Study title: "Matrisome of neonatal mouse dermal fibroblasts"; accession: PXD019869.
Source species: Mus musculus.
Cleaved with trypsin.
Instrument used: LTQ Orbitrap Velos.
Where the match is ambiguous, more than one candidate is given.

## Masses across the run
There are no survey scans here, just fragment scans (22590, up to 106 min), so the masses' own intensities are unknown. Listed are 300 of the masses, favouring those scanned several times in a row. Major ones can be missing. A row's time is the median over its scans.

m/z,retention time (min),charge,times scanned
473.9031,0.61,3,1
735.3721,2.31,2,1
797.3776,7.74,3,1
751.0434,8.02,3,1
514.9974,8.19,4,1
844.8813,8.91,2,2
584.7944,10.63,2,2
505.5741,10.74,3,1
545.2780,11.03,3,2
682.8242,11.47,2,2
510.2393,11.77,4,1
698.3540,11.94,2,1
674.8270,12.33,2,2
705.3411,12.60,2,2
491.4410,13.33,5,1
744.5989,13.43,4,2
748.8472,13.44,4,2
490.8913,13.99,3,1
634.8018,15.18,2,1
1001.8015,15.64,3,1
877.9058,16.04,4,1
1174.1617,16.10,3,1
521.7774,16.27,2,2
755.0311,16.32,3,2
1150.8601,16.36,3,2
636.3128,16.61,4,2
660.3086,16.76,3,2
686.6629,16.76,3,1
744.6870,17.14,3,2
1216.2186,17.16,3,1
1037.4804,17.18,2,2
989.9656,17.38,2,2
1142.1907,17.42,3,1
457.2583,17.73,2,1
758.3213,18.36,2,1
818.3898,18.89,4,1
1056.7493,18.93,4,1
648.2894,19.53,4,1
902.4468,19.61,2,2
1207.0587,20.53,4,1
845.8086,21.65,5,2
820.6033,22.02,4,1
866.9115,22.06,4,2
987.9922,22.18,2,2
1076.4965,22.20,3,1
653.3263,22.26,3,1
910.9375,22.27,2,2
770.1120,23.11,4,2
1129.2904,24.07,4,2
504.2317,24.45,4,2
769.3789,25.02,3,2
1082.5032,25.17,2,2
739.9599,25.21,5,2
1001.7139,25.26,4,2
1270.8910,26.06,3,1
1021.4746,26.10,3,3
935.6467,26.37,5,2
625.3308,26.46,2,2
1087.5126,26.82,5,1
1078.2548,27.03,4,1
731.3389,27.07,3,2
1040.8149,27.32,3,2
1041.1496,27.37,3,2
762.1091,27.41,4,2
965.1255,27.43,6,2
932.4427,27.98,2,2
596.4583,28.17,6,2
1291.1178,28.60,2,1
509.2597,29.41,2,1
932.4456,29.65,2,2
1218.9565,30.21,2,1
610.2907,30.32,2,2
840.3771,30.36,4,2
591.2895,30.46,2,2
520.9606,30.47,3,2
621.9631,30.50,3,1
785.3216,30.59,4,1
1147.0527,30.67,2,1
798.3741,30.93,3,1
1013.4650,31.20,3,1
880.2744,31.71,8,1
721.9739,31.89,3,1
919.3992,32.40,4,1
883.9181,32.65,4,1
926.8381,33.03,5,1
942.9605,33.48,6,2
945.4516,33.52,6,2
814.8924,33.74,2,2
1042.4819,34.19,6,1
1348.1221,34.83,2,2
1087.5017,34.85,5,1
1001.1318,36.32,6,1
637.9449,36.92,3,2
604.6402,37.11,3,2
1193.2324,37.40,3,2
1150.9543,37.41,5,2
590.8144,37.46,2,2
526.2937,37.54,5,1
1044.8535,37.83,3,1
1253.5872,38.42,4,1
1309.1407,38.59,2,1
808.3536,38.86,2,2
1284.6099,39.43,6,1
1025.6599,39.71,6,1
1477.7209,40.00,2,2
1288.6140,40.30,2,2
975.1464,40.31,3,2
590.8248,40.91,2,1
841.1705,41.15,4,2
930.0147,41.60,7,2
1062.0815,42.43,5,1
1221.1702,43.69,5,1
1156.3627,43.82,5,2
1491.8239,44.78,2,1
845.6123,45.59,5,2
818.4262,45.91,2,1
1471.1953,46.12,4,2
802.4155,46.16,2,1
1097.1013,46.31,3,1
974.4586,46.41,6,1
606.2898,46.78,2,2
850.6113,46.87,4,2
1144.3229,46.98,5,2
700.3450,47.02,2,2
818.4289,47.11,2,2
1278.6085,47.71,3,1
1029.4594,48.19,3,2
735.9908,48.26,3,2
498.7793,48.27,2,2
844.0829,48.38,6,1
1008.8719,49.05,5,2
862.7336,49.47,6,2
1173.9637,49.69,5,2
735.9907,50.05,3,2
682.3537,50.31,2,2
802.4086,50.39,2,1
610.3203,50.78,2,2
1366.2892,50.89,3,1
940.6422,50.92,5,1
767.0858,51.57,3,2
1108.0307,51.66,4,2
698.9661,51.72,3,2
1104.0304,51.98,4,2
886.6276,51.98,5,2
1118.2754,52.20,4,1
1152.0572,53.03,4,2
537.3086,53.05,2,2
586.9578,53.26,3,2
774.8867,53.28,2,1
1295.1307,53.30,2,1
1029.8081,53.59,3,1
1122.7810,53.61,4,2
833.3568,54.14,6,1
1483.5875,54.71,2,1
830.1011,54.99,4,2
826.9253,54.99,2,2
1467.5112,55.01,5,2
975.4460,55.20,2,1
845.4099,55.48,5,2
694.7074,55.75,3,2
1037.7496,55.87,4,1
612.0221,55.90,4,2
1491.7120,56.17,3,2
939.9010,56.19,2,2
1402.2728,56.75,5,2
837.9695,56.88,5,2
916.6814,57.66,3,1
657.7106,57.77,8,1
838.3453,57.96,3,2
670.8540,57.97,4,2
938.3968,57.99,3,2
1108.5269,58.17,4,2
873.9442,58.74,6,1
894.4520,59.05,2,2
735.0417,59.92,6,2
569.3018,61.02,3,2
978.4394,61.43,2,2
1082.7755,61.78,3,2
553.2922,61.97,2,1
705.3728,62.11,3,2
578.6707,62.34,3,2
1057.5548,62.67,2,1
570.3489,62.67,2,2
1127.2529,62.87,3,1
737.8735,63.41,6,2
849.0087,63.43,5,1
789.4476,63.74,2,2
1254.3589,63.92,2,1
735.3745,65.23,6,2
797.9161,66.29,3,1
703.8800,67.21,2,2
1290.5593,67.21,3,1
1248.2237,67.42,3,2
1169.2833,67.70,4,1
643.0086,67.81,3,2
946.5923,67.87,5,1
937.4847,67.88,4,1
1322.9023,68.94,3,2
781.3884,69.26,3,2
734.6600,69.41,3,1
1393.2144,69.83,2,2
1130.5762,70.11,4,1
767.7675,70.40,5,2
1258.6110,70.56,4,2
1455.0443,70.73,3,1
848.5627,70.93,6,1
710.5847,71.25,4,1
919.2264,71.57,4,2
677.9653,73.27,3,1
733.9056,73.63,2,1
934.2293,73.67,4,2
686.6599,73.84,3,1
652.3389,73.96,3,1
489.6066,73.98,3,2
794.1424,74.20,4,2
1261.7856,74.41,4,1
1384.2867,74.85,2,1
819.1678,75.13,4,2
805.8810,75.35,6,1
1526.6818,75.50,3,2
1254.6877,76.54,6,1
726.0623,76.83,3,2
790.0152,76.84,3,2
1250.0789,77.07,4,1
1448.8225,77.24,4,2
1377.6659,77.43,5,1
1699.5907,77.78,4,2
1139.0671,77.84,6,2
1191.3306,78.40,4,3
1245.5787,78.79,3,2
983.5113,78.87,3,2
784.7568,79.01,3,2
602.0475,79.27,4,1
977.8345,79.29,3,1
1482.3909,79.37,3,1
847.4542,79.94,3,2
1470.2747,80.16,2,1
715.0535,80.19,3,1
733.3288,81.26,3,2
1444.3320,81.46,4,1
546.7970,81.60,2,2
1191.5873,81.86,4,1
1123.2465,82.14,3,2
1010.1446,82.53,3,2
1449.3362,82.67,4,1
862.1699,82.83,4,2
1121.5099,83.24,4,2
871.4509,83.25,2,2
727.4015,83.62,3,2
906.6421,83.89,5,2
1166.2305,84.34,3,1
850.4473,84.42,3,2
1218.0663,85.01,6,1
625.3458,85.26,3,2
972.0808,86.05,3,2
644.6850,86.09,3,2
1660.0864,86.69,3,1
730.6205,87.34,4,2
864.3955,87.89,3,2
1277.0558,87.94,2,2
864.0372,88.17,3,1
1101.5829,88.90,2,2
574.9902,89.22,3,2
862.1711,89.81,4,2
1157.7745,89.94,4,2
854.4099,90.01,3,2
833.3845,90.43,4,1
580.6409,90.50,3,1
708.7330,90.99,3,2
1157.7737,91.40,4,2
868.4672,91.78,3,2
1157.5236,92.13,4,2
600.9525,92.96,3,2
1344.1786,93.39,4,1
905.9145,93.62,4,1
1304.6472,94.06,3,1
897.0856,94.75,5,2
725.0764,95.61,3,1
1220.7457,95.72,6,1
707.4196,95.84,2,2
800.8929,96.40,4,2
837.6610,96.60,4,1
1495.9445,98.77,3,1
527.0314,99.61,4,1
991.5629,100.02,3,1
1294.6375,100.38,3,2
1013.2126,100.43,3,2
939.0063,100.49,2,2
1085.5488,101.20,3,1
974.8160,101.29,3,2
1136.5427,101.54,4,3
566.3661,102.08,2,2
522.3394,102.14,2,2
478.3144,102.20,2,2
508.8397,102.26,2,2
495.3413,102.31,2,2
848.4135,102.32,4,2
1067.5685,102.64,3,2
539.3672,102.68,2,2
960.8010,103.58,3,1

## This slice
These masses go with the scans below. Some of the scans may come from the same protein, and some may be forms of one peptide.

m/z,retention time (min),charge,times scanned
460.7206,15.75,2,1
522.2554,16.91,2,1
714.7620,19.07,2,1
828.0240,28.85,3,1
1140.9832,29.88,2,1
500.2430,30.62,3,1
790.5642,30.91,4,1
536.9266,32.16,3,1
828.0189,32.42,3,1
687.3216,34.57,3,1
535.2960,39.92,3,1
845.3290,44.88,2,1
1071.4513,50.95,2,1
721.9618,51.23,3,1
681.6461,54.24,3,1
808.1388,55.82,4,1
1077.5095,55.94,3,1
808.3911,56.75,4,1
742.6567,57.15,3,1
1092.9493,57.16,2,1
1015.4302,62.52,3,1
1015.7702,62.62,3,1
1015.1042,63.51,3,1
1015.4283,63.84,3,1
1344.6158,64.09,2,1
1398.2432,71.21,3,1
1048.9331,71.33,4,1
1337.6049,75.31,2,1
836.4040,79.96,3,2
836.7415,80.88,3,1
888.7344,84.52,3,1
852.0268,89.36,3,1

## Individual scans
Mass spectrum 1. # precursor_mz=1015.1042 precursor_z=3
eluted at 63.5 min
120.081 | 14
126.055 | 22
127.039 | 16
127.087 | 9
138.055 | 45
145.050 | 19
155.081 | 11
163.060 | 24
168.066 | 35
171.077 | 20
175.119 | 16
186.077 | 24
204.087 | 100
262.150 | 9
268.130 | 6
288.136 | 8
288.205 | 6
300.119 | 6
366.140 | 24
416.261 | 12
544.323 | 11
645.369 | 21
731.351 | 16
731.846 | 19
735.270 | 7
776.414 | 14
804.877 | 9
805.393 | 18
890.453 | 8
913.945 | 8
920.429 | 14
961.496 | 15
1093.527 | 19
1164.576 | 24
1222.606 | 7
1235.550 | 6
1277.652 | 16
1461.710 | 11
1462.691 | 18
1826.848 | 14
Peptide: GTQC(cam)EDINEC(cam)EVFPGVC(cam)KN(deam)GLC(cam)VNSR
Estimated probability: 60%
Alternative assignments: nothing close
Peak assignments: 120.081 -> imm(F) | 175.119 -> y1 | 262.150 -> y2 | 731.351 -> y13²⁺ | 731.846 -> y13²⁺+i | 804.877 -> y14²⁺ | 805.393 -> y7 | 920.429 -> y8 | 1461.710 -> y13

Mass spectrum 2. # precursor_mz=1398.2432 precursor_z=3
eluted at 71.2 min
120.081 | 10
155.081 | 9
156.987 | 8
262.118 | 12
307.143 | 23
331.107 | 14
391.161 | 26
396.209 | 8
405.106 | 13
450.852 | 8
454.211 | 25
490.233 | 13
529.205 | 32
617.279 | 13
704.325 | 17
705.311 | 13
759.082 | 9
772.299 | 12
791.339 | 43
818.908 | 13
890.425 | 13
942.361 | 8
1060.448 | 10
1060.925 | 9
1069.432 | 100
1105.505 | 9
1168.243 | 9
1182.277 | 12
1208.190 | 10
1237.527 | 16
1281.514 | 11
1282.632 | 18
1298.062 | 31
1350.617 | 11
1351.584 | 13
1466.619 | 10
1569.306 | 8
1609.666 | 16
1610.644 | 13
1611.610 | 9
Peptide: FNEVSQKC(cam)EDIDEC(cam)STIPGVC(cam)DGGEC(cam)TNTVSSYFC(cam)K
Estimated probability: 90%
Alternative assignments: nothing close
Peak assignments: 120.081 -> imm(F) | 155.081 -> int. PG | 262.118 -> b2 | 307.143 -> y2 | 391.161 -> b3 | 405.106 -> int. C(cam)ED | 454.211 -> y3 | 490.233 -> b4 | 529.205 -> int. PGVC(cam)D | 617.279 -> y4 | 705.311 -> b6 | 791.339 -> y6 | 890.425 -> y7 | 1060.448 -> y19-H2O²⁺ | 1060.925 -> y19-NH3²⁺ | 1069.432 -> y19²⁺ | 1105.505 -> y9 | 1237.527 -> b10 | 1350.617 -> b11 | 1609.666 -> y14

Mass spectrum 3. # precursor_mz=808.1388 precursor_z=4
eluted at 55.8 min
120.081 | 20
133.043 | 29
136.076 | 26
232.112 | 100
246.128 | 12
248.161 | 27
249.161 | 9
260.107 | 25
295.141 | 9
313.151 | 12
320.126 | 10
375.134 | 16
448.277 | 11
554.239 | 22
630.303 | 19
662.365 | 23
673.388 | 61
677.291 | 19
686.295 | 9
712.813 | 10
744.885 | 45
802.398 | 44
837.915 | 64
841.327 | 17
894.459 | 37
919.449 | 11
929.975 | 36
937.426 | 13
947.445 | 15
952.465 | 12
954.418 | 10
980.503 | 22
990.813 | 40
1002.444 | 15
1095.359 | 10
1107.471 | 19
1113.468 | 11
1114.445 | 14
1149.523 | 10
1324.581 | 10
Peptide: C(cam)VDVRPGYC(cam)YTALAN(deam)GRC(cam)SNQLPQSITK
Estimated probability: 95%
Alternative assignments: nothing close
Peak assignments: 133.043 -> a1 | 136.076 -> imm(Y) | 232.112 -> a2 | 248.161 -> y2 | 260.107 -> b2 | 295.141 -> int. PQS-H2O | 313.151 -> int. PQS | 375.134 -> b3 | 448.277 -> y4 | 554.239 -> b9²⁺ | 630.303 -> b5 | 673.388 -> y6 | 677.291 -> b11-H2O²⁺ | 686.295 -> b11²⁺ | 712.813 -> b12-H2O²⁺ | 744.885 -> y13²⁺ | 802.398 -> y14²⁺ | 837.915 -> y15²⁺ | 894.459 -> y16²⁺ | 919.449 -> y24³⁺ | 929.975 -> y17²⁺ | 947.445 -> b8 | 952.465 -> y25³⁺ | 980.503 -> y18²⁺ | 990.813 -> y26³⁺ | 1107.471 -> b9

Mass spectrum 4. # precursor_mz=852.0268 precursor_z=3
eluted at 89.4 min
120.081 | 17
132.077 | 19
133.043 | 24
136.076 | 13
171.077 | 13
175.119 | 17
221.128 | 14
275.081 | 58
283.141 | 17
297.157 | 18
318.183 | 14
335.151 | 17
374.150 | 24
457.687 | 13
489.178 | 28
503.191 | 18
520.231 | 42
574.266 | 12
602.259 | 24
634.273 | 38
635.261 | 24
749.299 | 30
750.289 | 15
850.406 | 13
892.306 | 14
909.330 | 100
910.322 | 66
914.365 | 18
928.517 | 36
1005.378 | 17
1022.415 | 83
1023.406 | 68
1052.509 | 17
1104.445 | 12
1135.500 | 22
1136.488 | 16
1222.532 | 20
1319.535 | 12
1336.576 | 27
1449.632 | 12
Peptide: NC(cam)VDINEC(cam)VLN(deam)SLLC(cam)DNGQC(cam)R
Estimated probability: 50%
Alternative assignments: NC(cam)VDINEC(cam)VLNSLLC(cam)DNGQC(cam)R isolated at M+1 (20%); NC(cam)VDIN(deam)EC(cam)VLNSLLC(cam)DNGQC(cam)R (10%); NC(cam)VDINEC(cam)VLNSLLC(cam)DN(deam)GQC(cam)R (5%)
Peak assignments for the first candidate: 133.043 -> imm(C(cam)) | 175.119 -> y1 | 275.081 -> b2 | 335.151 -> y2 | 374.150 -> b3 | 489.178 -> b4 | 503.191 -> int. NEC(cam)V | 520.231 -> y4 | 574.266 -> a5 | 602.259 -> b5 | 634.273 -> y5 | 749.299 -> y6 | 892.306 -> y7-NH3 | 909.330 -> y7 | 1005.378 -> b8 | 1022.415 -> y8 | 1104.445 -> b9 | 1135.500 -> y9 | 1222.532 -> y10

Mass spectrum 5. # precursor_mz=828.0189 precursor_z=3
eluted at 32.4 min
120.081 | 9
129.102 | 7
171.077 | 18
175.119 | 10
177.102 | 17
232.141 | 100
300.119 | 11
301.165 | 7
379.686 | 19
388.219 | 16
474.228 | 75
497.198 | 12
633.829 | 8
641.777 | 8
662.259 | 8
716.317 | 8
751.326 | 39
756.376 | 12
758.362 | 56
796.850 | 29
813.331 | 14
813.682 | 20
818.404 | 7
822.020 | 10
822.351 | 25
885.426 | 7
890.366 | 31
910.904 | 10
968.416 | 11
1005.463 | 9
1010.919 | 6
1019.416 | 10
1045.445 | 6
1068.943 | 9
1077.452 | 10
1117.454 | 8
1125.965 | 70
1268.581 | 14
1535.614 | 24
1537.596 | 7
Peptide: TEC(cam)RDIDEC(cam)LQN(deam)GRIC(cam)NN(deam)GR
Estimated probability: 90%
Alternative assignments: nothing close
Peak assignments: 175.119 -> y1 | 232.141 -> y2 | 474.228 -> y8²⁺ | 662.259 -> b5 | 751.326 -> y18³⁺ | 796.850 -> y13²⁺ | 822.020 -> parent-H2O³⁺ | 822.351 -> parent-NH3³⁺ | 890.366 -> b7 | 910.904 -> y15²⁺ | 968.416 -> y16²⁺ | 1019.416 -> b8 | 1045.445 -> y9-NH3 | 1117.454 -> b18-NH3²⁺ | 1125.965 -> b18²⁺ | 1535.614 -> b12

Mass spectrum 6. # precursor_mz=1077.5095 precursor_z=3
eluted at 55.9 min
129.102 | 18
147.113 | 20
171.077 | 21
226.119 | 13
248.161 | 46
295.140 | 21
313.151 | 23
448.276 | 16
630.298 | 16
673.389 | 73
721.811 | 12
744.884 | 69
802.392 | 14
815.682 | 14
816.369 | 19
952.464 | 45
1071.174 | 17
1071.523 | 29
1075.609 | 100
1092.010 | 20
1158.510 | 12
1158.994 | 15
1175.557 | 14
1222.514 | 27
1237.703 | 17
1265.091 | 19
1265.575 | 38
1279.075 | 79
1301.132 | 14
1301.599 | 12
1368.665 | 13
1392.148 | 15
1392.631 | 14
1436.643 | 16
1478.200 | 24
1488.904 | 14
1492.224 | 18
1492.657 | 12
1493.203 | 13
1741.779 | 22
Peptide: C(cam)VDVRPGYC(cam)YTALAN(deam)GRC(cam)SNQLPQSITK isolated at M+1
Estimated probability: 90%
Alternative assignments: nothing close
Peak assignments: 129.102 -> y1-H2O | 147.113 -> y1 | 226.119 -> int. PQ | 248.161 -> y2 | 295.140 -> int. PQS-H2O | 313.151 -> int. PQS | 448.276 -> y4 | 630.298 -> b5 | 673.389 -> y6 | 721.811 -> b12²⁺ | 744.884 -> y13²⁺ | 802.392 -> y14²⁺ | 952.464 -> y25³⁺ | 1071.174 -> parent-H2O³⁺ | 1158.510 -> b20²⁺ | 1222.514 -> b21²⁺ | 1279.075 -> b22²⁺ | 1741.779 -> b15

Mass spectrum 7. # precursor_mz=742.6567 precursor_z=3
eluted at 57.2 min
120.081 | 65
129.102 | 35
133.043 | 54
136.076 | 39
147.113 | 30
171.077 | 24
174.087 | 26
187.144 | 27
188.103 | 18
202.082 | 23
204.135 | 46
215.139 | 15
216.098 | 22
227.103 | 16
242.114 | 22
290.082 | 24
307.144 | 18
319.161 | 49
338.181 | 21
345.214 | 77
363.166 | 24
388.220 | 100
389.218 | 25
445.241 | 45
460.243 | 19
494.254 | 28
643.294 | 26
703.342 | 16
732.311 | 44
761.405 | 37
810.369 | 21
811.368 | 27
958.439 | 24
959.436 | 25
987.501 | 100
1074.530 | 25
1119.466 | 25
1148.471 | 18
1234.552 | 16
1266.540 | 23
Peptide: NSPGSFIC(cam)EC(cam)SPESTLDPTK
Estimated probability: 90%
Alternative assignments: nothing close
Peak assignments: 120.081 -> imm(F) | 129.102 -> y1-H2O | 133.043 -> imm(C(cam)) | 147.113 -> y1 | 174.087 -> a2 | 202.082 -> b2 | 242.114 -> int. SPG | 345.214 -> y3 | 460.243 -> y4 | 494.254 -> y9²⁺ | 643.294 -> int. PESTLD | 703.342 -> b7 | 761.405 -> y7 | 987.501 -> y9 | 1074.530 -> y10

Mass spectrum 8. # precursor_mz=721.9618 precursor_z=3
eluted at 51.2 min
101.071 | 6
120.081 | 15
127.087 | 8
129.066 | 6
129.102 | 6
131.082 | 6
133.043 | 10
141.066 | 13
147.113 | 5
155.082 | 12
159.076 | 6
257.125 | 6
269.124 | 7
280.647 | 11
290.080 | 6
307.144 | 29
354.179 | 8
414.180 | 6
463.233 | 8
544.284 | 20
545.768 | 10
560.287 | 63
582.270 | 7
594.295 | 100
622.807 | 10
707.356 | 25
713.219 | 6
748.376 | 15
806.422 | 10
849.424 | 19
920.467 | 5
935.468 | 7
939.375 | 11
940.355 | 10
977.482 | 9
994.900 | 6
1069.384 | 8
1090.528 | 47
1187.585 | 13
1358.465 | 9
Peptide: unassigned

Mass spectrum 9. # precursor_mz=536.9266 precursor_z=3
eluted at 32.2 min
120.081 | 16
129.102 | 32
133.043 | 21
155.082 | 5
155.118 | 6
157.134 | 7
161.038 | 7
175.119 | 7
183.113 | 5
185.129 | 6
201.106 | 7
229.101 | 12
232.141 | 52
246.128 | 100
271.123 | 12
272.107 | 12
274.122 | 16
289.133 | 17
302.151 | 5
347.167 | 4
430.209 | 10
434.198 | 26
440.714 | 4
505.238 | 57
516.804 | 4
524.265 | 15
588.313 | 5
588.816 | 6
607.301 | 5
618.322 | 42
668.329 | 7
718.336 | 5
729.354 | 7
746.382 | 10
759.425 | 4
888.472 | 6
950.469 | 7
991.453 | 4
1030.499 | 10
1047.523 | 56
Peptide: C(cam)IC(cam)KPGFQLASDGR
Estimated probability: 99%
Alternative assignments: nothing close
Peak assignments: 120.081 -> imm(F) | 133.043 -> a1 | 155.082 -> int. PG | 157.134 -> int. LA-CO | 175.119 -> y1 | 185.129 -> int. LA | 232.141 -> y2 | 246.128 -> a2 | 274.122 -> b2 | 289.133 -> int. C(cam)K | 302.151 -> int. PGF | 347.167 -> y3 | 430.209 -> int. PGFQ | 434.198 -> y4 | 505.238 -> y5 | 524.265 -> y10²⁺ | 588.313 -> y11²⁺ | 588.816 -> y11²⁺+i | 618.322 -> y6 | 668.329 -> y12²⁺ | 729.354 -> y7-NH3 | 746.382 -> y7 | 950.469 -> y9 | 991.453 -> b8 | 1030.499 -> y10-NH3 | 1047.523 -> y10

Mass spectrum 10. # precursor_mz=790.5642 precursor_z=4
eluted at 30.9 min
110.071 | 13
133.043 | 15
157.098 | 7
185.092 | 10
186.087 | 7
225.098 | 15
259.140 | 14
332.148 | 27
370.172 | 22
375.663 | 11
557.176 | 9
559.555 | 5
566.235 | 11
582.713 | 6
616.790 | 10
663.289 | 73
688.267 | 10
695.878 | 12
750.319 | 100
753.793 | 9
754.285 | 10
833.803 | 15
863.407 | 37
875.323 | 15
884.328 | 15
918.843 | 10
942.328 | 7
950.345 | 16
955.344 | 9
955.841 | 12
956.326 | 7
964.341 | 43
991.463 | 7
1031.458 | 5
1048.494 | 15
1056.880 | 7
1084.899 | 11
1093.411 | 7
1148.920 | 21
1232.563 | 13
Peptide: HSC(cam)GDGFC(cam)SRPNMC(cam)TC(cam)PSGQISPSC(cam)GSR
Estimated probability: 99%
Alternative assignments: nothing close
Peak assignments: 110.071 -> imm(H) | 133.043 -> imm(C(cam)) | 157.098 -> int. PS-CO | 185.092 -> int. PS | 186.087 -> int. GQ | 225.098 -> b2 | 332.148 -> y6²⁺ | 370.172 -> int. PSGQ | 375.663 -> y7²⁺ | 557.176 -> b5 | 566.235 -> y5 | 582.713 -> b10²⁺ | 616.790 -> y12²⁺ | 663.289 -> y6 | 688.267 -> b12²⁺ | 750.319 -> y7 | 753.793 -> b13²⁺ | 833.803 -> b14²⁺ | 863.407 -> y8 | 875.323 -> b15-H2O²⁺ | 884.328 -> b15²⁺ | 955.344 -> b16-H2O²⁺ | 955.841 -> b16-H2O²⁺+i | 964.341 -> b16²⁺ | 991.463 -> y9 | 1031.458 -> y10-NH3 | 1048.494 -> y10 | 1084.899 -> b19²⁺ | 1148.920 -> b20²⁺ | 1232.563 -> y12

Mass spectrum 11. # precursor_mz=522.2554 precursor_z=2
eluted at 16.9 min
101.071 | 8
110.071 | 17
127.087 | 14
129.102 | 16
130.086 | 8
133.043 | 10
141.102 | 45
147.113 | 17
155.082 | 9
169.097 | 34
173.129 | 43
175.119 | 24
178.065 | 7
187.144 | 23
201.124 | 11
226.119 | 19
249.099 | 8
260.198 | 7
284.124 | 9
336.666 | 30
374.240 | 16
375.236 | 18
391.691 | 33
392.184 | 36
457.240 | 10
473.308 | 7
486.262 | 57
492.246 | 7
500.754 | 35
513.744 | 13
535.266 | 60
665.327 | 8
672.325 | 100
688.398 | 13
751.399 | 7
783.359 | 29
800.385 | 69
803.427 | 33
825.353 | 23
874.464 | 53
Peptide: (carb)-SIQHC(cam)SIR
Estimated probability: 85%
Alternative assignments: nothing close
Peak assignments: 101.071 -> imm(Q) | 110.071 -> imm(H) | 133.043 -> imm(C(cam)) | 173.129 -> int. SI-CO | 175.119 -> y1 | 201.124 -> int. SI | 226.119 -> b2-H2O | 336.666 -> y5²⁺ | 375.236 -> y3 | 391.691 -> y6-H2O²⁺ | 392.184 -> y6-NH3²⁺ | 457.240 -> y7²⁺ | 513.744 -> parent-NH3²⁺ | 535.266 -> y4 | 672.325 -> y5 | 783.359 -> y6-NH3 | 800.385 -> y6

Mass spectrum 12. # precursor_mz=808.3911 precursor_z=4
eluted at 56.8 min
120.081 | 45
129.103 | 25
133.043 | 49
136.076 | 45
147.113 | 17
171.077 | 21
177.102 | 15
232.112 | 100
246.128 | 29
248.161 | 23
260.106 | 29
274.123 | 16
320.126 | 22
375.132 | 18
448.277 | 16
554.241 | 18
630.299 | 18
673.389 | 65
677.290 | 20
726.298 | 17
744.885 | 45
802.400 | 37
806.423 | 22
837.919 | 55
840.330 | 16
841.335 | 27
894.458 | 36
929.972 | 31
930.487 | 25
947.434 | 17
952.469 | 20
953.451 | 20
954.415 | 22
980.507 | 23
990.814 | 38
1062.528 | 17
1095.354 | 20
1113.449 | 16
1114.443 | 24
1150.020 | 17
Peptide: C(cam)VDVRPGYC(cam)YTALAN(deam)GRC(cam)SNQLPQSITK isolated at M+1
Estimated probability: 90%
Alternative assignments: nothing close
Peak assignments: 129.103 -> y1-H2O | 133.043 -> a1 | 136.076 -> imm(Y) | 147.113 -> y1 | 232.112 -> a2 | 248.161 -> y2 | 260.106 -> b2 | 375.132 -> b3 | 448.277 -> y4 | 554.241 -> b9²⁺ | 630.299 -> b5 | 673.389 -> y6 | 677.290 -> b11-H2O²⁺ | 744.885 -> y13²⁺ | 802.400 -> y14²⁺ | 837.919 -> y15²⁺ | 894.458 -> y16²⁺ | 929.972 -> y17²⁺ | 947.434 -> b8 | 952.469 -> y25³⁺ | 980.507 -> y18²⁺ | 990.814 -> y26³⁺

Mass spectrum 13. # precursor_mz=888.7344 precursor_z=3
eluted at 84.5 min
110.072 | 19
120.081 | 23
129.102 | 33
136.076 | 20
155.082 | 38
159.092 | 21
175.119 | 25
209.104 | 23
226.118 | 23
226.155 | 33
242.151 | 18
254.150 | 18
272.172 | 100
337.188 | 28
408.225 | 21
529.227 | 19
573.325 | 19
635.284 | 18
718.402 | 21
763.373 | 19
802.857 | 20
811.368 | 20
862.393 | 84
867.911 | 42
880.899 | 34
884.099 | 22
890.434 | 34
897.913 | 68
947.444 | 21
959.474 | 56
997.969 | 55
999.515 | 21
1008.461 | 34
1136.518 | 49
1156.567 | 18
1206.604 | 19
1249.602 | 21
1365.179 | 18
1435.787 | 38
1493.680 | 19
Peptide: C(pyrocam)WSPGVTVAPEMC(cam)PIRSTEDFNK
Estimated probability: 35%
Alternative assignments: nothing close
Peak assignments: 120.081 -> imm(F) | 129.102 -> y1-H2O | 159.092 -> imm(W) | 254.150 -> int. PGV | 408.225 -> y3 | 862.393 -> y14²⁺ | 897.913 -> y15²⁺ | 947.444 -> y16²⁺ | 997.969 -> y17²⁺ | 1206.604 -> y10

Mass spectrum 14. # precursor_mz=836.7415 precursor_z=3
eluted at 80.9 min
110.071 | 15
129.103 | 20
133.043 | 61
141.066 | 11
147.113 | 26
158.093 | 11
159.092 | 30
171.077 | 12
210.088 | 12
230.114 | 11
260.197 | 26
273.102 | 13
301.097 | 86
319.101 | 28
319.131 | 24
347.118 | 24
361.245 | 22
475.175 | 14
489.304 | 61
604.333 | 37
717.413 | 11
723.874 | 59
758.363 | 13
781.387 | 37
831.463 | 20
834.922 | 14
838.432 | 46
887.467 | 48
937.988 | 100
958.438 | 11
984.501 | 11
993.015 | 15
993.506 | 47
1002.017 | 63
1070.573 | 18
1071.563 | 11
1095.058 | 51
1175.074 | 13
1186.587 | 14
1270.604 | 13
Peptide: GTC(cam)WQTVIDGRC(cam)EININ(deam)GATLK isolated at M+1
Estimated probability: 90%
Alternative assignments: nothing close
Peak assignments: 129.103 -> y1-H2O | 133.043 -> imm(C(cam)) | 141.066 -> b2-H2O | 147.113 -> y1 | 159.092 -> imm(W) | 230.114 -> int. QT | 260.197 -> y2 | 301.097 -> b3-H2O | 347.118 -> int. C(cam)W | 361.245 -> y3 | 475.175 -> int. C(cam)WQ | 489.304 -> y5 | 604.333 -> y6 | 717.413 -> y7 | 723.874 -> y13²⁺ | 781.387 -> y14²⁺ | 831.463 -> y8 | 887.467 -> y16²⁺ | 937.988 -> y17²⁺ | 993.015 -> y18-H2O²⁺ | 993.506 -> y18-NH3²⁺ | 1002.017 -> y18²⁺ | 1095.058 -> y19²⁺ | 1175.074 -> y20²⁺

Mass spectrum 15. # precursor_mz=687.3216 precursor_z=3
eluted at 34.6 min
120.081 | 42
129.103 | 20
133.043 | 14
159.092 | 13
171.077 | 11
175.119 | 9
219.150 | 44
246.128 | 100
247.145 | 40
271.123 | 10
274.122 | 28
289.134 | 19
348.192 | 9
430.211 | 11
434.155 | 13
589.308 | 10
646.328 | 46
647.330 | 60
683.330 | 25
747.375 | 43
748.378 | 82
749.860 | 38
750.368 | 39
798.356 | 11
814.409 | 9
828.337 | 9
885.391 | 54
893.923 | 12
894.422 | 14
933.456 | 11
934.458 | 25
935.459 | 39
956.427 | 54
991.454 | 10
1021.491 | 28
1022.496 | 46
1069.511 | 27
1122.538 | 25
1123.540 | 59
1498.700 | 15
Compared with scan 9, this peptide measures about 451.18 Da heavier. The peaks in common include that scan's b2 and b8. Shifted by that mass: scan 9's y2 to 683.330 (y5 here), y3 to 798.356 (y6 here), y4 to 885.391 (y7 here), y5 to 956.427 (y8 here), y6 to 1069.511 (y9 here).
Peptide: C(cam)IC(cam)KPGFQLASDGRYC(cam)K
Estimated probability: 99%
Alternative assignments: nothing close
Peak assignments: 120.081 -> imm(F) | 129.103 -> y1-H2O | 133.043 -> a1 | 246.128 -> a2 | 274.122 -> b2 | 289.134 -> y2-H2O | 430.211 -> int. PGFQ | 434.155 -> b3 | 683.330 -> y5 | 749.860 -> y13²⁺ | 750.368 -> y13²⁺+i | 798.356 -> y6 | 885.391 -> y7 | 893.923 -> y15²⁺ | 894.422 -> y15²⁺+i | 956.427 -> y8 | 991.454 -> b8 | 1069.511 -> y9 | 1498.700 -> y13

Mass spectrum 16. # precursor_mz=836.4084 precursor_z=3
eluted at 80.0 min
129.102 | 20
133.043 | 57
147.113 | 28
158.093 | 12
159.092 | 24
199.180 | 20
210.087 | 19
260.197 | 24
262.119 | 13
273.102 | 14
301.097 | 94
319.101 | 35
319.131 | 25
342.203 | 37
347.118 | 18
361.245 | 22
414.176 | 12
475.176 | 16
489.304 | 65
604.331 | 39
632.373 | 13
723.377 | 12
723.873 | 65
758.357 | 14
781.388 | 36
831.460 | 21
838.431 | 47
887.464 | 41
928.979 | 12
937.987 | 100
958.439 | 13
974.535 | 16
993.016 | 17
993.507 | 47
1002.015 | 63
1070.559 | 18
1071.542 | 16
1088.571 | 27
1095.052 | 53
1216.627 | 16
Peptide: GTC(cam)WQTVIDGRC(cam)EININ(deam)GATLK
Estimated probability: 99%
Alternative assignments: nothing close
Peak assignments: 129.102 -> y1-H2O | 133.043 -> imm(C(cam)) | 147.113 -> y1 | 159.092 -> imm(W) | 260.197 -> y2 | 301.097 -> b3-H2O | 347.118 -> int. C(cam)W | 361.245 -> y3 | 475.176 -> int. C(cam)WQ | 489.304 -> y5 | 604.331 -> y6 | 723.873 -> y13²⁺ | 781.388 -> y14²⁺ | 831.460 -> y8 | 887.464 -> y16²⁺ | 928.979 -> y17-H2O²⁺ | 937.987 -> y17²⁺ | 993.016 -> y18-H2O²⁺ | 993.507 -> y18-NH3²⁺ | 1002.015 -> y18²⁺ | 1095.052 -> y19²⁺

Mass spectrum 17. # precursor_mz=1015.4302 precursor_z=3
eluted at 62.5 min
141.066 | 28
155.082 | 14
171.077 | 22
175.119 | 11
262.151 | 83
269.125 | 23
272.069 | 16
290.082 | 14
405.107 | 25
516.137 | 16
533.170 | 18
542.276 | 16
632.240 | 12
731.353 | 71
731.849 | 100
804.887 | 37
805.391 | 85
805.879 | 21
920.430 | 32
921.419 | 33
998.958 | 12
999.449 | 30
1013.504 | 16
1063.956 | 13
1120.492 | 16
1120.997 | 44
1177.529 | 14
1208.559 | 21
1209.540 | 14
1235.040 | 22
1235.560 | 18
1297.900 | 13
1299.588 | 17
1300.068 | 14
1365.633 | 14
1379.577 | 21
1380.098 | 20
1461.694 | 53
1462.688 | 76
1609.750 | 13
Peptide: GTQC(cam)EDINEC(cam)EVFPGVC(cam)KN(deam)GLC(cam)VN(deam)SR
Estimated probability: 55%
Alternative assignments: GTQC(cam)EDIN(deam)EC(cam)EVFPGVC(cam)KN(deam)GLC(cam)VNSR (35%)
Same sequence; the site is what is uncertain.
Peak assignments for the first candidate: 141.066 -> b2-H2O | 155.082 -> int. PG | 175.119 -> y1 | 262.151 -> y2 | 269.125 -> b3-H2O | 272.069 -> int. C(cam)E-H2O | 290.082 -> int. C(cam)E | 405.107 -> int. C(cam)ED | 533.170 -> int. QC(cam)ED | 542.276 -> int. PGVC(cam)K | 731.353 -> y6-H2O | 731.849 -> y13²⁺ | 805.391 -> y14²⁺ | 921.419 -> y8 | 999.449 -> y17²⁺ | 1063.956 -> y18²⁺ | 1120.997 -> y19²⁺ | 1177.529 -> y20²⁺ | 1209.540 -> y10 | 1235.040 -> y21²⁺ | 1299.588 -> y22²⁺ | 1365.633 -> y12 | 1379.577 -> y23²⁺ | 1462.688 -> y13 | 1609.750 -> y14

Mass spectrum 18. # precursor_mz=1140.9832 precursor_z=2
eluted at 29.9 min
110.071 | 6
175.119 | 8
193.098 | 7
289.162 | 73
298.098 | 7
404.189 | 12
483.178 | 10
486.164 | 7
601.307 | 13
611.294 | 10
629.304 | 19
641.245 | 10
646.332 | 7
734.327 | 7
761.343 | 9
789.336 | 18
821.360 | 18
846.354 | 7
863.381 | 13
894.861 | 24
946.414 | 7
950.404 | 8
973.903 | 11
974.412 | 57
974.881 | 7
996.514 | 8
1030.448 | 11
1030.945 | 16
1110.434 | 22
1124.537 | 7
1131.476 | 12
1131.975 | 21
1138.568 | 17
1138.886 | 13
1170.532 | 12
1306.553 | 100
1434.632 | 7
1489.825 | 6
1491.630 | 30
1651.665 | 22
Peptide: GYIGTHC(cam)GQPVC(cam)ESGC(cam)LN(deam)GGR isolated at M+1
Estimated probability: 90%
Alternative assignments: nothing close
Peak assignments: 110.071 -> imm(H) | 175.119 -> y1 | 193.098 -> a2 | 289.162 -> y3 | 298.098 -> int. HC(cam) | 404.189 -> y4 | 483.178 -> int. HC(cam)GQ | 601.307 -> a6 | 611.294 -> b6-H2O | 629.304 -> b6 | 734.327 -> y7 | 761.343 -> a7 | 789.336 -> b7 | 821.360 -> y8 | 846.354 -> b8 | 894.861 -> y16²⁺ | 950.404 -> y9 | 973.903 -> y18²⁺ | 974.412 -> b9 | 1030.448 -> y19²⁺ | 1030.945 -> y19²⁺+i | 1110.434 -> y10 | 1131.476 -> parent-H2O²⁺ | 1131.975 -> parent-NH3²⁺ | 1170.532 -> b11 | 1306.553 -> y12 | 1491.630 -> y14 | 1651.665 -> y15

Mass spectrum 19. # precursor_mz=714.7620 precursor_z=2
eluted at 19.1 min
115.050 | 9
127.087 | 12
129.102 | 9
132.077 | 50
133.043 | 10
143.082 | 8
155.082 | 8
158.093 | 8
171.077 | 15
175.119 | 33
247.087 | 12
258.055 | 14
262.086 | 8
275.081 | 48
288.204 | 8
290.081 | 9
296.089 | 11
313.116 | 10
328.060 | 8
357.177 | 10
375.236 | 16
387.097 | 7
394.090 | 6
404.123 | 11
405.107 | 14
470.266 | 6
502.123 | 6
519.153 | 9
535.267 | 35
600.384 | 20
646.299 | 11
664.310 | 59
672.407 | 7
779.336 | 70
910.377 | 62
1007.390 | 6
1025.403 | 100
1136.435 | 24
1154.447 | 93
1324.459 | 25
Peptide: NC(cam)EDMDEC(cam)SIR
Estimated probability: 99%
Alternative assignments: nothing close
Peak assignments: 133.043 -> imm(C(cam)) | 158.093 -> y1-NH3 | 175.119 -> y1 | 247.087 -> a2 | 258.055 -> b2-NH3 | 262.086 -> int. C(cam)E-CO | 275.081 -> b2 | 288.204 -> y2 | 290.081 -> int. C(cam)E | 375.236 -> y3 | 387.097 -> b3-NH3 | 404.123 -> b3 | 405.107 -> int. C(cam)ED | 502.123 -> b4-NH3 | 519.153 -> b4 | 535.267 -> y4 | 646.299 -> y5-H2O | 664.310 -> y5 | 779.336 -> y6 | 910.377 -> y7 | 1007.390 -> y8-H2O | 1025.403 -> y8 | 1136.435 -> y9-H2O | 1154.447 -> y9

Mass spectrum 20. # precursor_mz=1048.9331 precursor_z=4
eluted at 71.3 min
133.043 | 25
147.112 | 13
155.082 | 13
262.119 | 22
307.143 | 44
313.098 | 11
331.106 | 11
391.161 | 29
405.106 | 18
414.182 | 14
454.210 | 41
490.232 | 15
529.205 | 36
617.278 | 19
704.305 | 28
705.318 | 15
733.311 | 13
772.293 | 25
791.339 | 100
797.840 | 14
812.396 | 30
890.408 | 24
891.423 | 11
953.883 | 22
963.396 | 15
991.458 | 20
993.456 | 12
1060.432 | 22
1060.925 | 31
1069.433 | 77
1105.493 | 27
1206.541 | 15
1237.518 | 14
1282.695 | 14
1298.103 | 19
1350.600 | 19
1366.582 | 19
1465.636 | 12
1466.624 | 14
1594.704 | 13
Same neutral mass as scan 2, at another charge and at about the same time. Shared peaks include that scan's b11, y2, y3, y4, y6, y7, y9 and y19²⁺.
Peptide: FNEVSQKC(cam)EDIDEC(cam)STIPGVC(cam)DGGEC(cam)TNTVSSYFC(cam)K
Estimated probability: 99%
Alternative assignments: nothing close
Peak assignments: 133.043 -> imm(C(cam)) | 147.112 -> y1 | 155.082 -> int. PG | 262.119 -> b2 | 307.143 -> y2 | 391.161 -> b3 | 405.106 -> int. C(cam)ED | 414.182 -> int. PGVC(cam) | 454.210 -> y3 | 490.232 -> b4 | 529.205 -> int. PGVC(cam)D | 617.278 -> y4 | 704.305 -> y5 | 705.318 -> b6 | 733.311 -> b12²⁺ | 791.339 -> y6 | 797.840 -> b13²⁺ | 890.408 -> y7 | 963.396 -> b16-NH3²⁺ | 991.458 -> y8 | 993.456 -> b8 | 1060.432 -> y19-H2O²⁺ | 1060.925 -> y19-NH3²⁺ | 1069.433 -> y19²⁺ | 1105.493 -> y9 | 1206.541 -> y10 | 1237.518 -> b10 | 1350.600 -> b11 | 1366.582 -> y11 | 1465.636 -> b12

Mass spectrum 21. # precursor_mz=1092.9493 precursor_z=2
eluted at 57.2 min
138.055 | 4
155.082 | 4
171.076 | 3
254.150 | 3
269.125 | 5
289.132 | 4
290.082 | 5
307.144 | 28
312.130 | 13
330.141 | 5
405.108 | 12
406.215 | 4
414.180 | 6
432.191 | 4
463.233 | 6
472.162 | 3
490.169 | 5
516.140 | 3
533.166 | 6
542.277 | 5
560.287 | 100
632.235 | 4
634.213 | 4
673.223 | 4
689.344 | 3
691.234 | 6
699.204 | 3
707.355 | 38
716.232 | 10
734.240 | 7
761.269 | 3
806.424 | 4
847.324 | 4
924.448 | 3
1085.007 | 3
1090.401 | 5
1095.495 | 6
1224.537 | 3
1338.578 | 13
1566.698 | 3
Peptide: (carb)-GTQC(cam)EDINEC(cam)EVFPGVC(cam)K
Estimated probability: 80%
Alternative assignments: nothing close
Peak assignments: 155.082 -> int. PG | 254.150 -> int. PGV | 289.132 -> y2-H2O | 290.082 -> int. C(cam)E | 307.144 -> y2 | 312.130 -> b3-H2O | 330.141 -> b3 | 405.108 -> int. C(cam)ED | 406.215 -> y3 | 414.180 -> int. PGVC(cam) | 463.233 -> y4 | 472.162 -> b4-H2O | 490.169 -> b4 | 533.166 -> int. QC(cam)ED | 560.287 -> y5 | 707.355 -> y6 | 716.232 -> b6-H2O | 734.240 -> b6 | 806.424 -> y7 | 847.324 -> b7 | 1090.401 -> b9 | 1095.495 -> y9 | 1224.537 -> y10 | 1338.578 -> y11 | 1566.698 -> y13

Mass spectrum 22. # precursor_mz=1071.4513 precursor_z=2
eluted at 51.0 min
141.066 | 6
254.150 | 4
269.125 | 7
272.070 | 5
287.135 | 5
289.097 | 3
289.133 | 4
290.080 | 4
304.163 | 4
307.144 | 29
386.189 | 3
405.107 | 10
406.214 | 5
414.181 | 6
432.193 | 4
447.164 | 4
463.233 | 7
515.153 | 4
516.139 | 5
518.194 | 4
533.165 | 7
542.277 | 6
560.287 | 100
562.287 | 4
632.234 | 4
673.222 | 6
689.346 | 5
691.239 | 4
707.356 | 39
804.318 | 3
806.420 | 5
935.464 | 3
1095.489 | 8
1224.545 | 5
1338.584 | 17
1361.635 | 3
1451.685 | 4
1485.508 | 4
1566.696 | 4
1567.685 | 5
Peptide: GTQC(cam)EDINEC(cam)EVFPGVC(cam)K
Estimated probability: 99%
Alternative assignments: nothing close
Peak assignments: 141.066 -> b2-H2O | 254.150 -> int. PGV | 269.125 -> b3-H2O | 272.070 -> int. C(cam)E-H2O | 287.135 -> b3 | 289.097 -> int. QC(cam) | 289.133 -> y2-H2O | 290.080 -> int. C(cam)E | 307.144 -> y2 | 405.107 -> int. C(cam)ED | 406.214 -> y3 | 414.181 -> int. PGVC(cam) | 447.164 -> b4 | 463.233 -> y4 | 518.194 -> int. C(cam)EDI | 533.165 -> int. QC(cam)ED | 560.287 -> y5 | 673.222 -> b6-H2O | 691.239 -> b6 | 707.356 -> y6 | 804.318 -> b7 | 806.420 -> y7 | 935.464 -> y8 | 1095.489 -> y9 | 1224.545 -> y10 | 1338.584 -> y11 | 1451.685 -> y12 | 1566.696 -> y13

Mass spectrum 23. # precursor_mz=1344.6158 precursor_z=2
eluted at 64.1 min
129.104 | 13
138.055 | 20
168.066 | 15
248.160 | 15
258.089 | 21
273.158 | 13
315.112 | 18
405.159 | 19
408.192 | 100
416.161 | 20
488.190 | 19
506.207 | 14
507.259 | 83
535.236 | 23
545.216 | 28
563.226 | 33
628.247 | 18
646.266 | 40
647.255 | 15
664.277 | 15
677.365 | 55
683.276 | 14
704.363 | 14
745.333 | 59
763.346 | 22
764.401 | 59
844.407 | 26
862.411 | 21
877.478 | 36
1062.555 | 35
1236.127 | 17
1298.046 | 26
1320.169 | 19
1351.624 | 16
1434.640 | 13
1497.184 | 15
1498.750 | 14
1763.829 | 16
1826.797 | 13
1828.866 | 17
Peptide: TGPC(cam)FTVVSNQM(ox)C(cam)QGQLSGIVC(cam)TK
Estimated probability: 99%
Alternative assignments: nothing close
Peak assignments: 129.104 -> y1-H2O | 248.160 -> y2 | 258.089 -> int. PC(cam) | 315.112 -> int. GPC(cam) | 405.159 -> int. PC(cam)F | 408.192 -> y3 | 416.161 -> b4 | 506.207 -> int. PC(cam)FT | 507.259 -> y4 | 535.236 -> a5 | 545.216 -> b5-H2O | 563.226 -> b5 | 646.266 -> b6-H2O | 664.277 -> b6 | 677.365 -> y6 | 745.333 -> b7-H2O | 763.346 -> b7 | 764.401 -> y7 | 844.407 -> b8-H2O | 862.411 -> b8 | 877.478 -> y8 | 1062.555 -> y10 | 1826.797 -> y16

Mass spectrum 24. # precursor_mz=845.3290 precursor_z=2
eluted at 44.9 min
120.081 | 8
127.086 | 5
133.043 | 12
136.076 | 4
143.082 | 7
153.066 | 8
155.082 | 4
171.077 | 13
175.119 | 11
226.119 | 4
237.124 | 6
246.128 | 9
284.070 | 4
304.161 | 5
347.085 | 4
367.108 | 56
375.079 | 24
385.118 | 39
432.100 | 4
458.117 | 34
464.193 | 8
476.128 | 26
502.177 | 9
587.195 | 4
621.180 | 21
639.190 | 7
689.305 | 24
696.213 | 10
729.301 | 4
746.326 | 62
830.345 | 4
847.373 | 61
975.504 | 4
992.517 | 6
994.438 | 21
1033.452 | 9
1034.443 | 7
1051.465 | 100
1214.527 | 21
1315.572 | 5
Peptide: unknown

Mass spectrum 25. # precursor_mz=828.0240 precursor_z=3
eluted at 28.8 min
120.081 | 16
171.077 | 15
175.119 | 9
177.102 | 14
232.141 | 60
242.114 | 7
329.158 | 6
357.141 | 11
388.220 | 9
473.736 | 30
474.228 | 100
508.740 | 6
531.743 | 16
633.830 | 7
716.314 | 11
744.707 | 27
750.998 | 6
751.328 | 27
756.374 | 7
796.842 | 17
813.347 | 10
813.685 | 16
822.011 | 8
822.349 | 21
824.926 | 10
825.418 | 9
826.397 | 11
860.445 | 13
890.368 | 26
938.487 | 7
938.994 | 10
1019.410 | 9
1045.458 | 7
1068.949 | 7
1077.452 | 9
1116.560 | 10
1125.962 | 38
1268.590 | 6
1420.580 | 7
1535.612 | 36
The same precursor as scan 5, but 4 min earlier. Shared peaks include scan 5's b8, b12, b18²⁺, y1, y2, y8²⁺, y13²⁺ and y18³⁺.
Peptide: TEC(cam)RDIDEC(cam)LQN(deam)GRIC(cam)NN(deam)GR
Estimated probability: 90%
Alternative assignments: nothing close
Peak assignments: 175.119 -> y1 | 232.141 -> y2 | 329.158 -> y3-H2O | 474.228 -> y8²⁺ | 531.743 -> y9²⁺ | 751.328 -> y18³⁺ | 796.842 -> y13²⁺ | 822.011 -> parent-H2O³⁺ | 822.349 -> parent-NH3³⁺ | 890.368 -> b7 | 1019.410 -> b8 | 1045.458 -> y9-NH3 | 1125.962 -> b18²⁺ | 1420.580 -> b11 | 1535.612 -> b12

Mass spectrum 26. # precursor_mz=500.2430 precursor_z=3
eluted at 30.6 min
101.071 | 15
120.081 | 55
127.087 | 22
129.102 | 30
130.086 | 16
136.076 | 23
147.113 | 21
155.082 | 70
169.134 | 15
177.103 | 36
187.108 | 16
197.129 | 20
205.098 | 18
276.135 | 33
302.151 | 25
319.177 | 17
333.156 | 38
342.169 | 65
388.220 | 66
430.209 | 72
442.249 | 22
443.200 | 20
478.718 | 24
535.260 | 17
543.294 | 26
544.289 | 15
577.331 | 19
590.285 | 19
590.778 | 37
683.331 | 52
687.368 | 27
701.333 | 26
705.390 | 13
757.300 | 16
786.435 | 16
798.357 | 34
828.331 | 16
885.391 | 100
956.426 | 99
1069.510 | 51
Compared with scan 15, this peptide measures about 561.24 Da lighter. Recurring here: that scan's y5, y6, y7, y8 and y9. Shifted by that mass: scan 15's b8 to 430.209 (b4 here).
Peptide: PGFQLASDGRYC(cam)K
Estimated probability: 99%
Alternative assignments: nothing close
Peak assignments: 101.071 -> imm(Q) | 120.081 -> imm(F) | 127.087 -> a2 | 129.102 -> y1-H2O | 130.086 -> y1-NH3 | 136.076 -> imm(Y) | 147.113 -> y1 | 155.082 -> b2 | 177.103 -> int. GF-CO | 205.098 -> int. GF | 276.135 -> int. FQ | 302.151 -> b3 | 333.156 -> int. GFQ | 342.169 -> y5²⁺ | 430.209 -> b4 | 443.200 -> y7²⁺ | 478.718 -> y8²⁺ | 535.260 -> y9²⁺ | 543.294 -> b5 | 590.285 -> y10-H2O²⁺ | 590.778 -> y10-NH3²⁺ | 683.331 -> y5 | 701.333 -> y12²⁺ | 798.357 -> y6 | 885.391 -> y7 | 956.426 -> y8 | 1069.510 -> y9

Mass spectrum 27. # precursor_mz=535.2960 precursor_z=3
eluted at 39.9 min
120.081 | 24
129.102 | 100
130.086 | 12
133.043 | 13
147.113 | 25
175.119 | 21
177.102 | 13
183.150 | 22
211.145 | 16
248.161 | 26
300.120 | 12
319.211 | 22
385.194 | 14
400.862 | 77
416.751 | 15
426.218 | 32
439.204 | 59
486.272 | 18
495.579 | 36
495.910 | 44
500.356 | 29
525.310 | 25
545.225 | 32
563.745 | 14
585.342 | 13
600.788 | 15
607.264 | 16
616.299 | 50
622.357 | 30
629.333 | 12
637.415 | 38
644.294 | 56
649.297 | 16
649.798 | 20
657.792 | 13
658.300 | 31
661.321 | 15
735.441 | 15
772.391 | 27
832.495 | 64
Peptide: (carb)-RGQC(cam)VKPLFGAVTK
Estimated probability: 80%
Alternative assignments: nothing close
Peak assignments: 120.081 -> imm(F) | 129.102 -> y1-H2O | 130.086 -> y1-NH3 | 133.043 -> imm(C(cam)) | 147.113 -> y1 | 248.161 -> y2 | 385.194 -> b3 | 416.751 -> y8²⁺ | 426.218 -> b7-H2O²⁺ | 486.272 -> int. PLFGA | 545.225 -> b4 | 585.342 -> int. PLFGAV | 616.299 -> a5 | 622.357 -> y6 | 629.333 -> b11²⁺ | 644.294 -> b5 | 735.441 -> y7 | 772.391 -> b6 | 832.495 -> y8

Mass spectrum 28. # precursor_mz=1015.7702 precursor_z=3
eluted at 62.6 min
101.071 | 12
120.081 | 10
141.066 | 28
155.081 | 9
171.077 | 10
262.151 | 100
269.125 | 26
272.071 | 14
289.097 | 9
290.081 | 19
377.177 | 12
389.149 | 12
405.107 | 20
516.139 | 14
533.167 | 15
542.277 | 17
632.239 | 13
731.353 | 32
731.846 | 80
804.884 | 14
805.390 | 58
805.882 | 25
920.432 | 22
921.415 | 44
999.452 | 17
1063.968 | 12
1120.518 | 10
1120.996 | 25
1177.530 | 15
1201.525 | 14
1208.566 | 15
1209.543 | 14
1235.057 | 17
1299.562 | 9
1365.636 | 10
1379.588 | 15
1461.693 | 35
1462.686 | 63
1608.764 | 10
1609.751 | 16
Peptide: GTQC(cam)EDINEC(cam)EVFPGVC(cam)KNGLC(cam)VN(deam)SR isolated at M+2
Estimated probability: 30%
Alternative assignments: GTQC(cam)EDINEC(cam)EVFPGVC(cam)KN(deam)GLC(cam)VNSR isolated at M+2 (25%)
Peak assignments for the first candidate: 101.071 -> imm(Q) | 120.081 -> imm(F) | 141.066 -> b2-H2O | 262.151 -> y2 | 269.125 -> b3-H2O | 377.177 -> y3 | 389.149 -> int. C(cam)EV | 405.107 -> int. C(cam)ED | 533.167 -> int. QC(cam)ED | 542.277 -> int. PGVC(cam)K | 731.353 -> y13²⁺ | 804.884 -> y14²⁺ | 805.390 -> y14²⁺+i | 920.432 -> y8 | 1208.566 -> y10 | 1461.693 -> y13 | 1462.686 -> y13+i | 1608.764 -> y14

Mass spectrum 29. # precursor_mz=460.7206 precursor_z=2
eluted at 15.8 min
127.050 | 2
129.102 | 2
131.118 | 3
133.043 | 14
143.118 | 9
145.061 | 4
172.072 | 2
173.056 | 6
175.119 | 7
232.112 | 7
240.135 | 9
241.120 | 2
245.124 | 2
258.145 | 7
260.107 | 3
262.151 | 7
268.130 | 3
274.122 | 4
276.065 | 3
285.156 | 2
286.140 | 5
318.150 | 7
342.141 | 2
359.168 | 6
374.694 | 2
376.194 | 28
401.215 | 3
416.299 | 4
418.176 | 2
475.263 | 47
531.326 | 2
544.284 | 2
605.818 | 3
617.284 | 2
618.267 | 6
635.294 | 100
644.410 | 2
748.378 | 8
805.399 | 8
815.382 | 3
Peptide: N(deam)GLC(cam)VNSR
Estimated probability: 85%
Alternative assignments: nothing close
Peak assignments: 133.043 -> imm(C(cam)) | 145.061 -> a2 | 173.056 -> b2 | 175.119 -> y1 | 232.112 -> int. C(cam)V-CO | 245.124 -> y2-NH3 | 258.145 -> a3 | 260.107 -> int. C(cam)V | 262.151 -> y2 | 268.130 -> b3-H2O | 274.122 -> int. LC(cam) | 286.140 -> b3 | 318.150 -> y5²⁺ | 359.168 -> y3-NH3 | 374.694 -> y6²⁺ | 376.194 -> y3 | 475.263 -> y4 | 617.284 -> y5-H2O | 618.267 -> y5-NH3 | 635.294 -> y5 | 748.378 -> y6 | 805.399 -> y7

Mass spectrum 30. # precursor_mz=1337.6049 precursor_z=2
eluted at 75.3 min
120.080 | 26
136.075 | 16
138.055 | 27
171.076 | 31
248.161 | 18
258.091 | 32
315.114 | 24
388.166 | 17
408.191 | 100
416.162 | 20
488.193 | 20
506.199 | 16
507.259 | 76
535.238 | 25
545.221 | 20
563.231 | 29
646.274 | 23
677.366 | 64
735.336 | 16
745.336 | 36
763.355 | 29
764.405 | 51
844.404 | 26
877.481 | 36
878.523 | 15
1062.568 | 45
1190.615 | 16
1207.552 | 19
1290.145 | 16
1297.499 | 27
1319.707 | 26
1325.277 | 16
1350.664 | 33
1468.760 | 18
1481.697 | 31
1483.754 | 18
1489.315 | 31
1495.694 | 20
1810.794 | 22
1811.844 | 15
Peptide: TGPC(cam)FTVVSN(deam)QMC(cam)QGQLSGIVC(cam)TK isolated at M+1
Estimated probability: 70%
Alternative assignments: TGPC(cam)FTVVSNQ(deam)MC(cam)QGQLSGIVC(cam)TK isolated at M+1 (20%)
Peak assignments for the first candidate: 120.080 -> imm(F) | 248.161 -> y2 | 258.091 -> int. PC(cam) | 315.114 -> int. GPC(cam) | 388.166 -> a4 | 408.191 -> y3 | 416.162 -> b4 | 507.259 -> y4 | 535.238 -> a5 | 545.221 -> b5-H2O | 563.231 -> b5 | 646.274 -> b6-H2O | 677.366 -> y6 | 745.336 -> b7-H2O | 763.355 -> b7 | 764.405 -> y7 | 844.404 -> b8-H2O | 877.481 -> y8 | 1062.568 -> y10 | 1190.615 -> y11 | 1350.664 -> y12 | 1481.697 -> y13 | 1811.844 -> y16

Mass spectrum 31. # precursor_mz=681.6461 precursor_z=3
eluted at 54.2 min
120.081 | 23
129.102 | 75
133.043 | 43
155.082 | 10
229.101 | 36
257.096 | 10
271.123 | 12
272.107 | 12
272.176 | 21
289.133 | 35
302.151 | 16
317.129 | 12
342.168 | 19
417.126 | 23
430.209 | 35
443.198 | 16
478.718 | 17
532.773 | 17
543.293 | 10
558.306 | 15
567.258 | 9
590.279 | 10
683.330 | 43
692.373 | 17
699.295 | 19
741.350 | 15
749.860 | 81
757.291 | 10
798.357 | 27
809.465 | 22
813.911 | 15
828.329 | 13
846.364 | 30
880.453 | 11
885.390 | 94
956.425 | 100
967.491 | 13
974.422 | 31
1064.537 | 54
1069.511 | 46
Peptide: no confident match

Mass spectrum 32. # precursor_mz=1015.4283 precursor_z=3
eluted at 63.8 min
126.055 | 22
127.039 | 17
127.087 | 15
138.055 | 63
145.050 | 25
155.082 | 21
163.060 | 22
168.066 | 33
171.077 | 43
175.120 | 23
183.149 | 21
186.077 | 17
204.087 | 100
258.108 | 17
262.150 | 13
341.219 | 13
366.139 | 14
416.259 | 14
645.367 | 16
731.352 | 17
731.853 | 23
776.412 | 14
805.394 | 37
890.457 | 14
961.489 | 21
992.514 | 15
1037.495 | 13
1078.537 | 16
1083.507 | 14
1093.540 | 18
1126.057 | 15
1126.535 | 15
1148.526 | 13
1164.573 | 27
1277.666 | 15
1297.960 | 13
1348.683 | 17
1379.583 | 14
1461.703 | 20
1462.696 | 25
Peptide: GTQC(cam)EDIN(deam)EC(cam)EVFPGVC(cam)KN(deam)GLC(cam)VNSR
Estimated probability: 45%
Alternative assignments: nothing close
Peak assignments: 175.120 -> y1 | 262.150 -> y2 | 731.352 -> y13²⁺ | 731.853 -> y13²⁺+i | 805.394 -> y7 | 1379.583 -> y23²⁺ | 1461.703 -> y13 | 1462.696 -> y13+i

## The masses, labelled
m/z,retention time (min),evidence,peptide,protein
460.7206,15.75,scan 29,N(deam)GLC(cam)VNSR,Fbn1
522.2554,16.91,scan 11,(carb)-SIQHC(cam)SIR,Fbn1
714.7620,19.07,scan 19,NC(cam)EDMDEC(cam)SIR,Fbn1
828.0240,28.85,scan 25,TEC(cam)RDIDEC(cam)LQN(deam)GRIC(cam)NN(deam)GR,Fbn1
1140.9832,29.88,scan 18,GYIGTHC(cam)GQPVC(cam)ESGC(cam)LN(deam)GGR isolated at M+1,Fbn1
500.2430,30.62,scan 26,PGFQLASDGRYC(cam)K,Fbn1
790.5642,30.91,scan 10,HSC(cam)GDGFC(cam)SRPNMC(cam)TC(cam)PSGQISPSC(cam)GSR,Fbn1
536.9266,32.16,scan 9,C(cam)IC(cam)KPGFQLASDGR,Fbn1
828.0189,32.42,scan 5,TEC(cam)RDIDEC(cam)LQN(deam)GRIC(cam)NN(deam)GR,Fbn1
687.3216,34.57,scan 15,C(cam)IC(cam)KPGFQLASDGRYC(cam)K,Fbn1
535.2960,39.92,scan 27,(carb)-RGQC(cam)VKPLFGAVTK (uncertain),"Fbn1, if the peptide is right"
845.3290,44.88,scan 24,unknown,-
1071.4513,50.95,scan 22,GTQC(cam)EDINEC(cam)EVFPGVC(cam)K,Fbn1
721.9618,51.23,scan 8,unknown,-
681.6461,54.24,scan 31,unknown,-
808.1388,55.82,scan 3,C(cam)VDVRPGYC(cam)YTALAN(deam)GRC(cam)SNQLPQSITK,Fbn1
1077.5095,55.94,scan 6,C(cam)VDVRPGYC(cam)YTALAN(deam)GRC(cam)SNQLPQSITK isolated at M+1,Fbn1
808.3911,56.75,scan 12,C(cam)VDVRPGYC(cam)YTALAN(deam)GRC(cam)SNQLPQSITK isolated at M+1,Fbn1
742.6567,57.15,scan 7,NSPGSFIC(cam)EC(cam)SPESTLDPTK,Fbn1
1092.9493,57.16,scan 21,(carb)-GTQC(cam)EDINEC(cam)EVFPGVC(cam)K (uncertain),"Fbn1, if the peptide is right"
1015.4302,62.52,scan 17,GTQC(cam)EDINEC(cam)EVFPGVC(cam)KN(deam)GLC(cam)VN(deam)SR (site uncertain),Fbn1
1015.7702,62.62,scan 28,GTQC(cam)EDINEC(cam)EVFPGVC(cam)KNGLC(cam)VN(deam)SR isolated at M+2 (only a guess),"Fbn1, if the peptide is right"
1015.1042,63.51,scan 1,GTQC(cam)EDINEC(cam)EVFPGVC(cam)KN(deam)GLC(cam)VNSR (uncertain),"Fbn1, if the peptide is right"
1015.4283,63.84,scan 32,GTQC(cam)EDIN(deam)EC(cam)EVFPGVC(cam)KN(deam)GLC(cam)VNSR (only a guess),"Fbn1, if the peptide is right"
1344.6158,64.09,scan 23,TGPC(cam)FTVVSNQM(ox)C(cam)QGQLSGIVC(cam)TK,Fbn1
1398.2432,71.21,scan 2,FNEVSQKC(cam)EDIDEC(cam)STIPGVC(cam)DGGEC(cam)TNTVSSYFC(cam)K,Fbn1
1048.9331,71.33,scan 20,FNEVSQKC(cam)EDIDEC(cam)STIPGVC(cam)DGGEC(cam)TNTVSSYFC(cam)K,Fbn1
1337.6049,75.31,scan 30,TGPC(cam)FTVVSN(deam)QMC(cam)QGQLSGIVC(cam)TK isolated at M+1 (uncertain),Fbn1
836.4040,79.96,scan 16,GTC(cam)WQTVIDGRC(cam)EININ(deam)GATLK,Fbn1
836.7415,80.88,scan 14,GTC(cam)WQTVIDGRC(cam)EININ(deam)GATLK isolated at M+1,Fbn1
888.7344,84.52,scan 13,C(pyrocam)WSPGVTVAPEMC(cam)PIRSTEDFNK (only a guess),"Fbn1, if the peptide is right"
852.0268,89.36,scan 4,NC(cam)VDINEC(cam)VLN(deam)SLLC(cam)DNGQC(cam)R (modification uncertain),Fbn1

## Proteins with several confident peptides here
- Scans 2, 3, 4, 5, 6, 7, 9, 10, 11, 12, 14, 15, 16, 17, 18, 19, 20, 22, 23, 25, 26, 29 and 30: 17 peptides of Fibrillin-1 (Fbn1, Q61554). These scans cover residues 87-122, 139-159, 183-206, 279-314, 328-355, 528-547, 571-581, 598-614, 764-784, 825-844, 853-874 and 907-932 of its 2873 residues. Scans 1, 13, 21, 27, 28 and 32 may belong here too.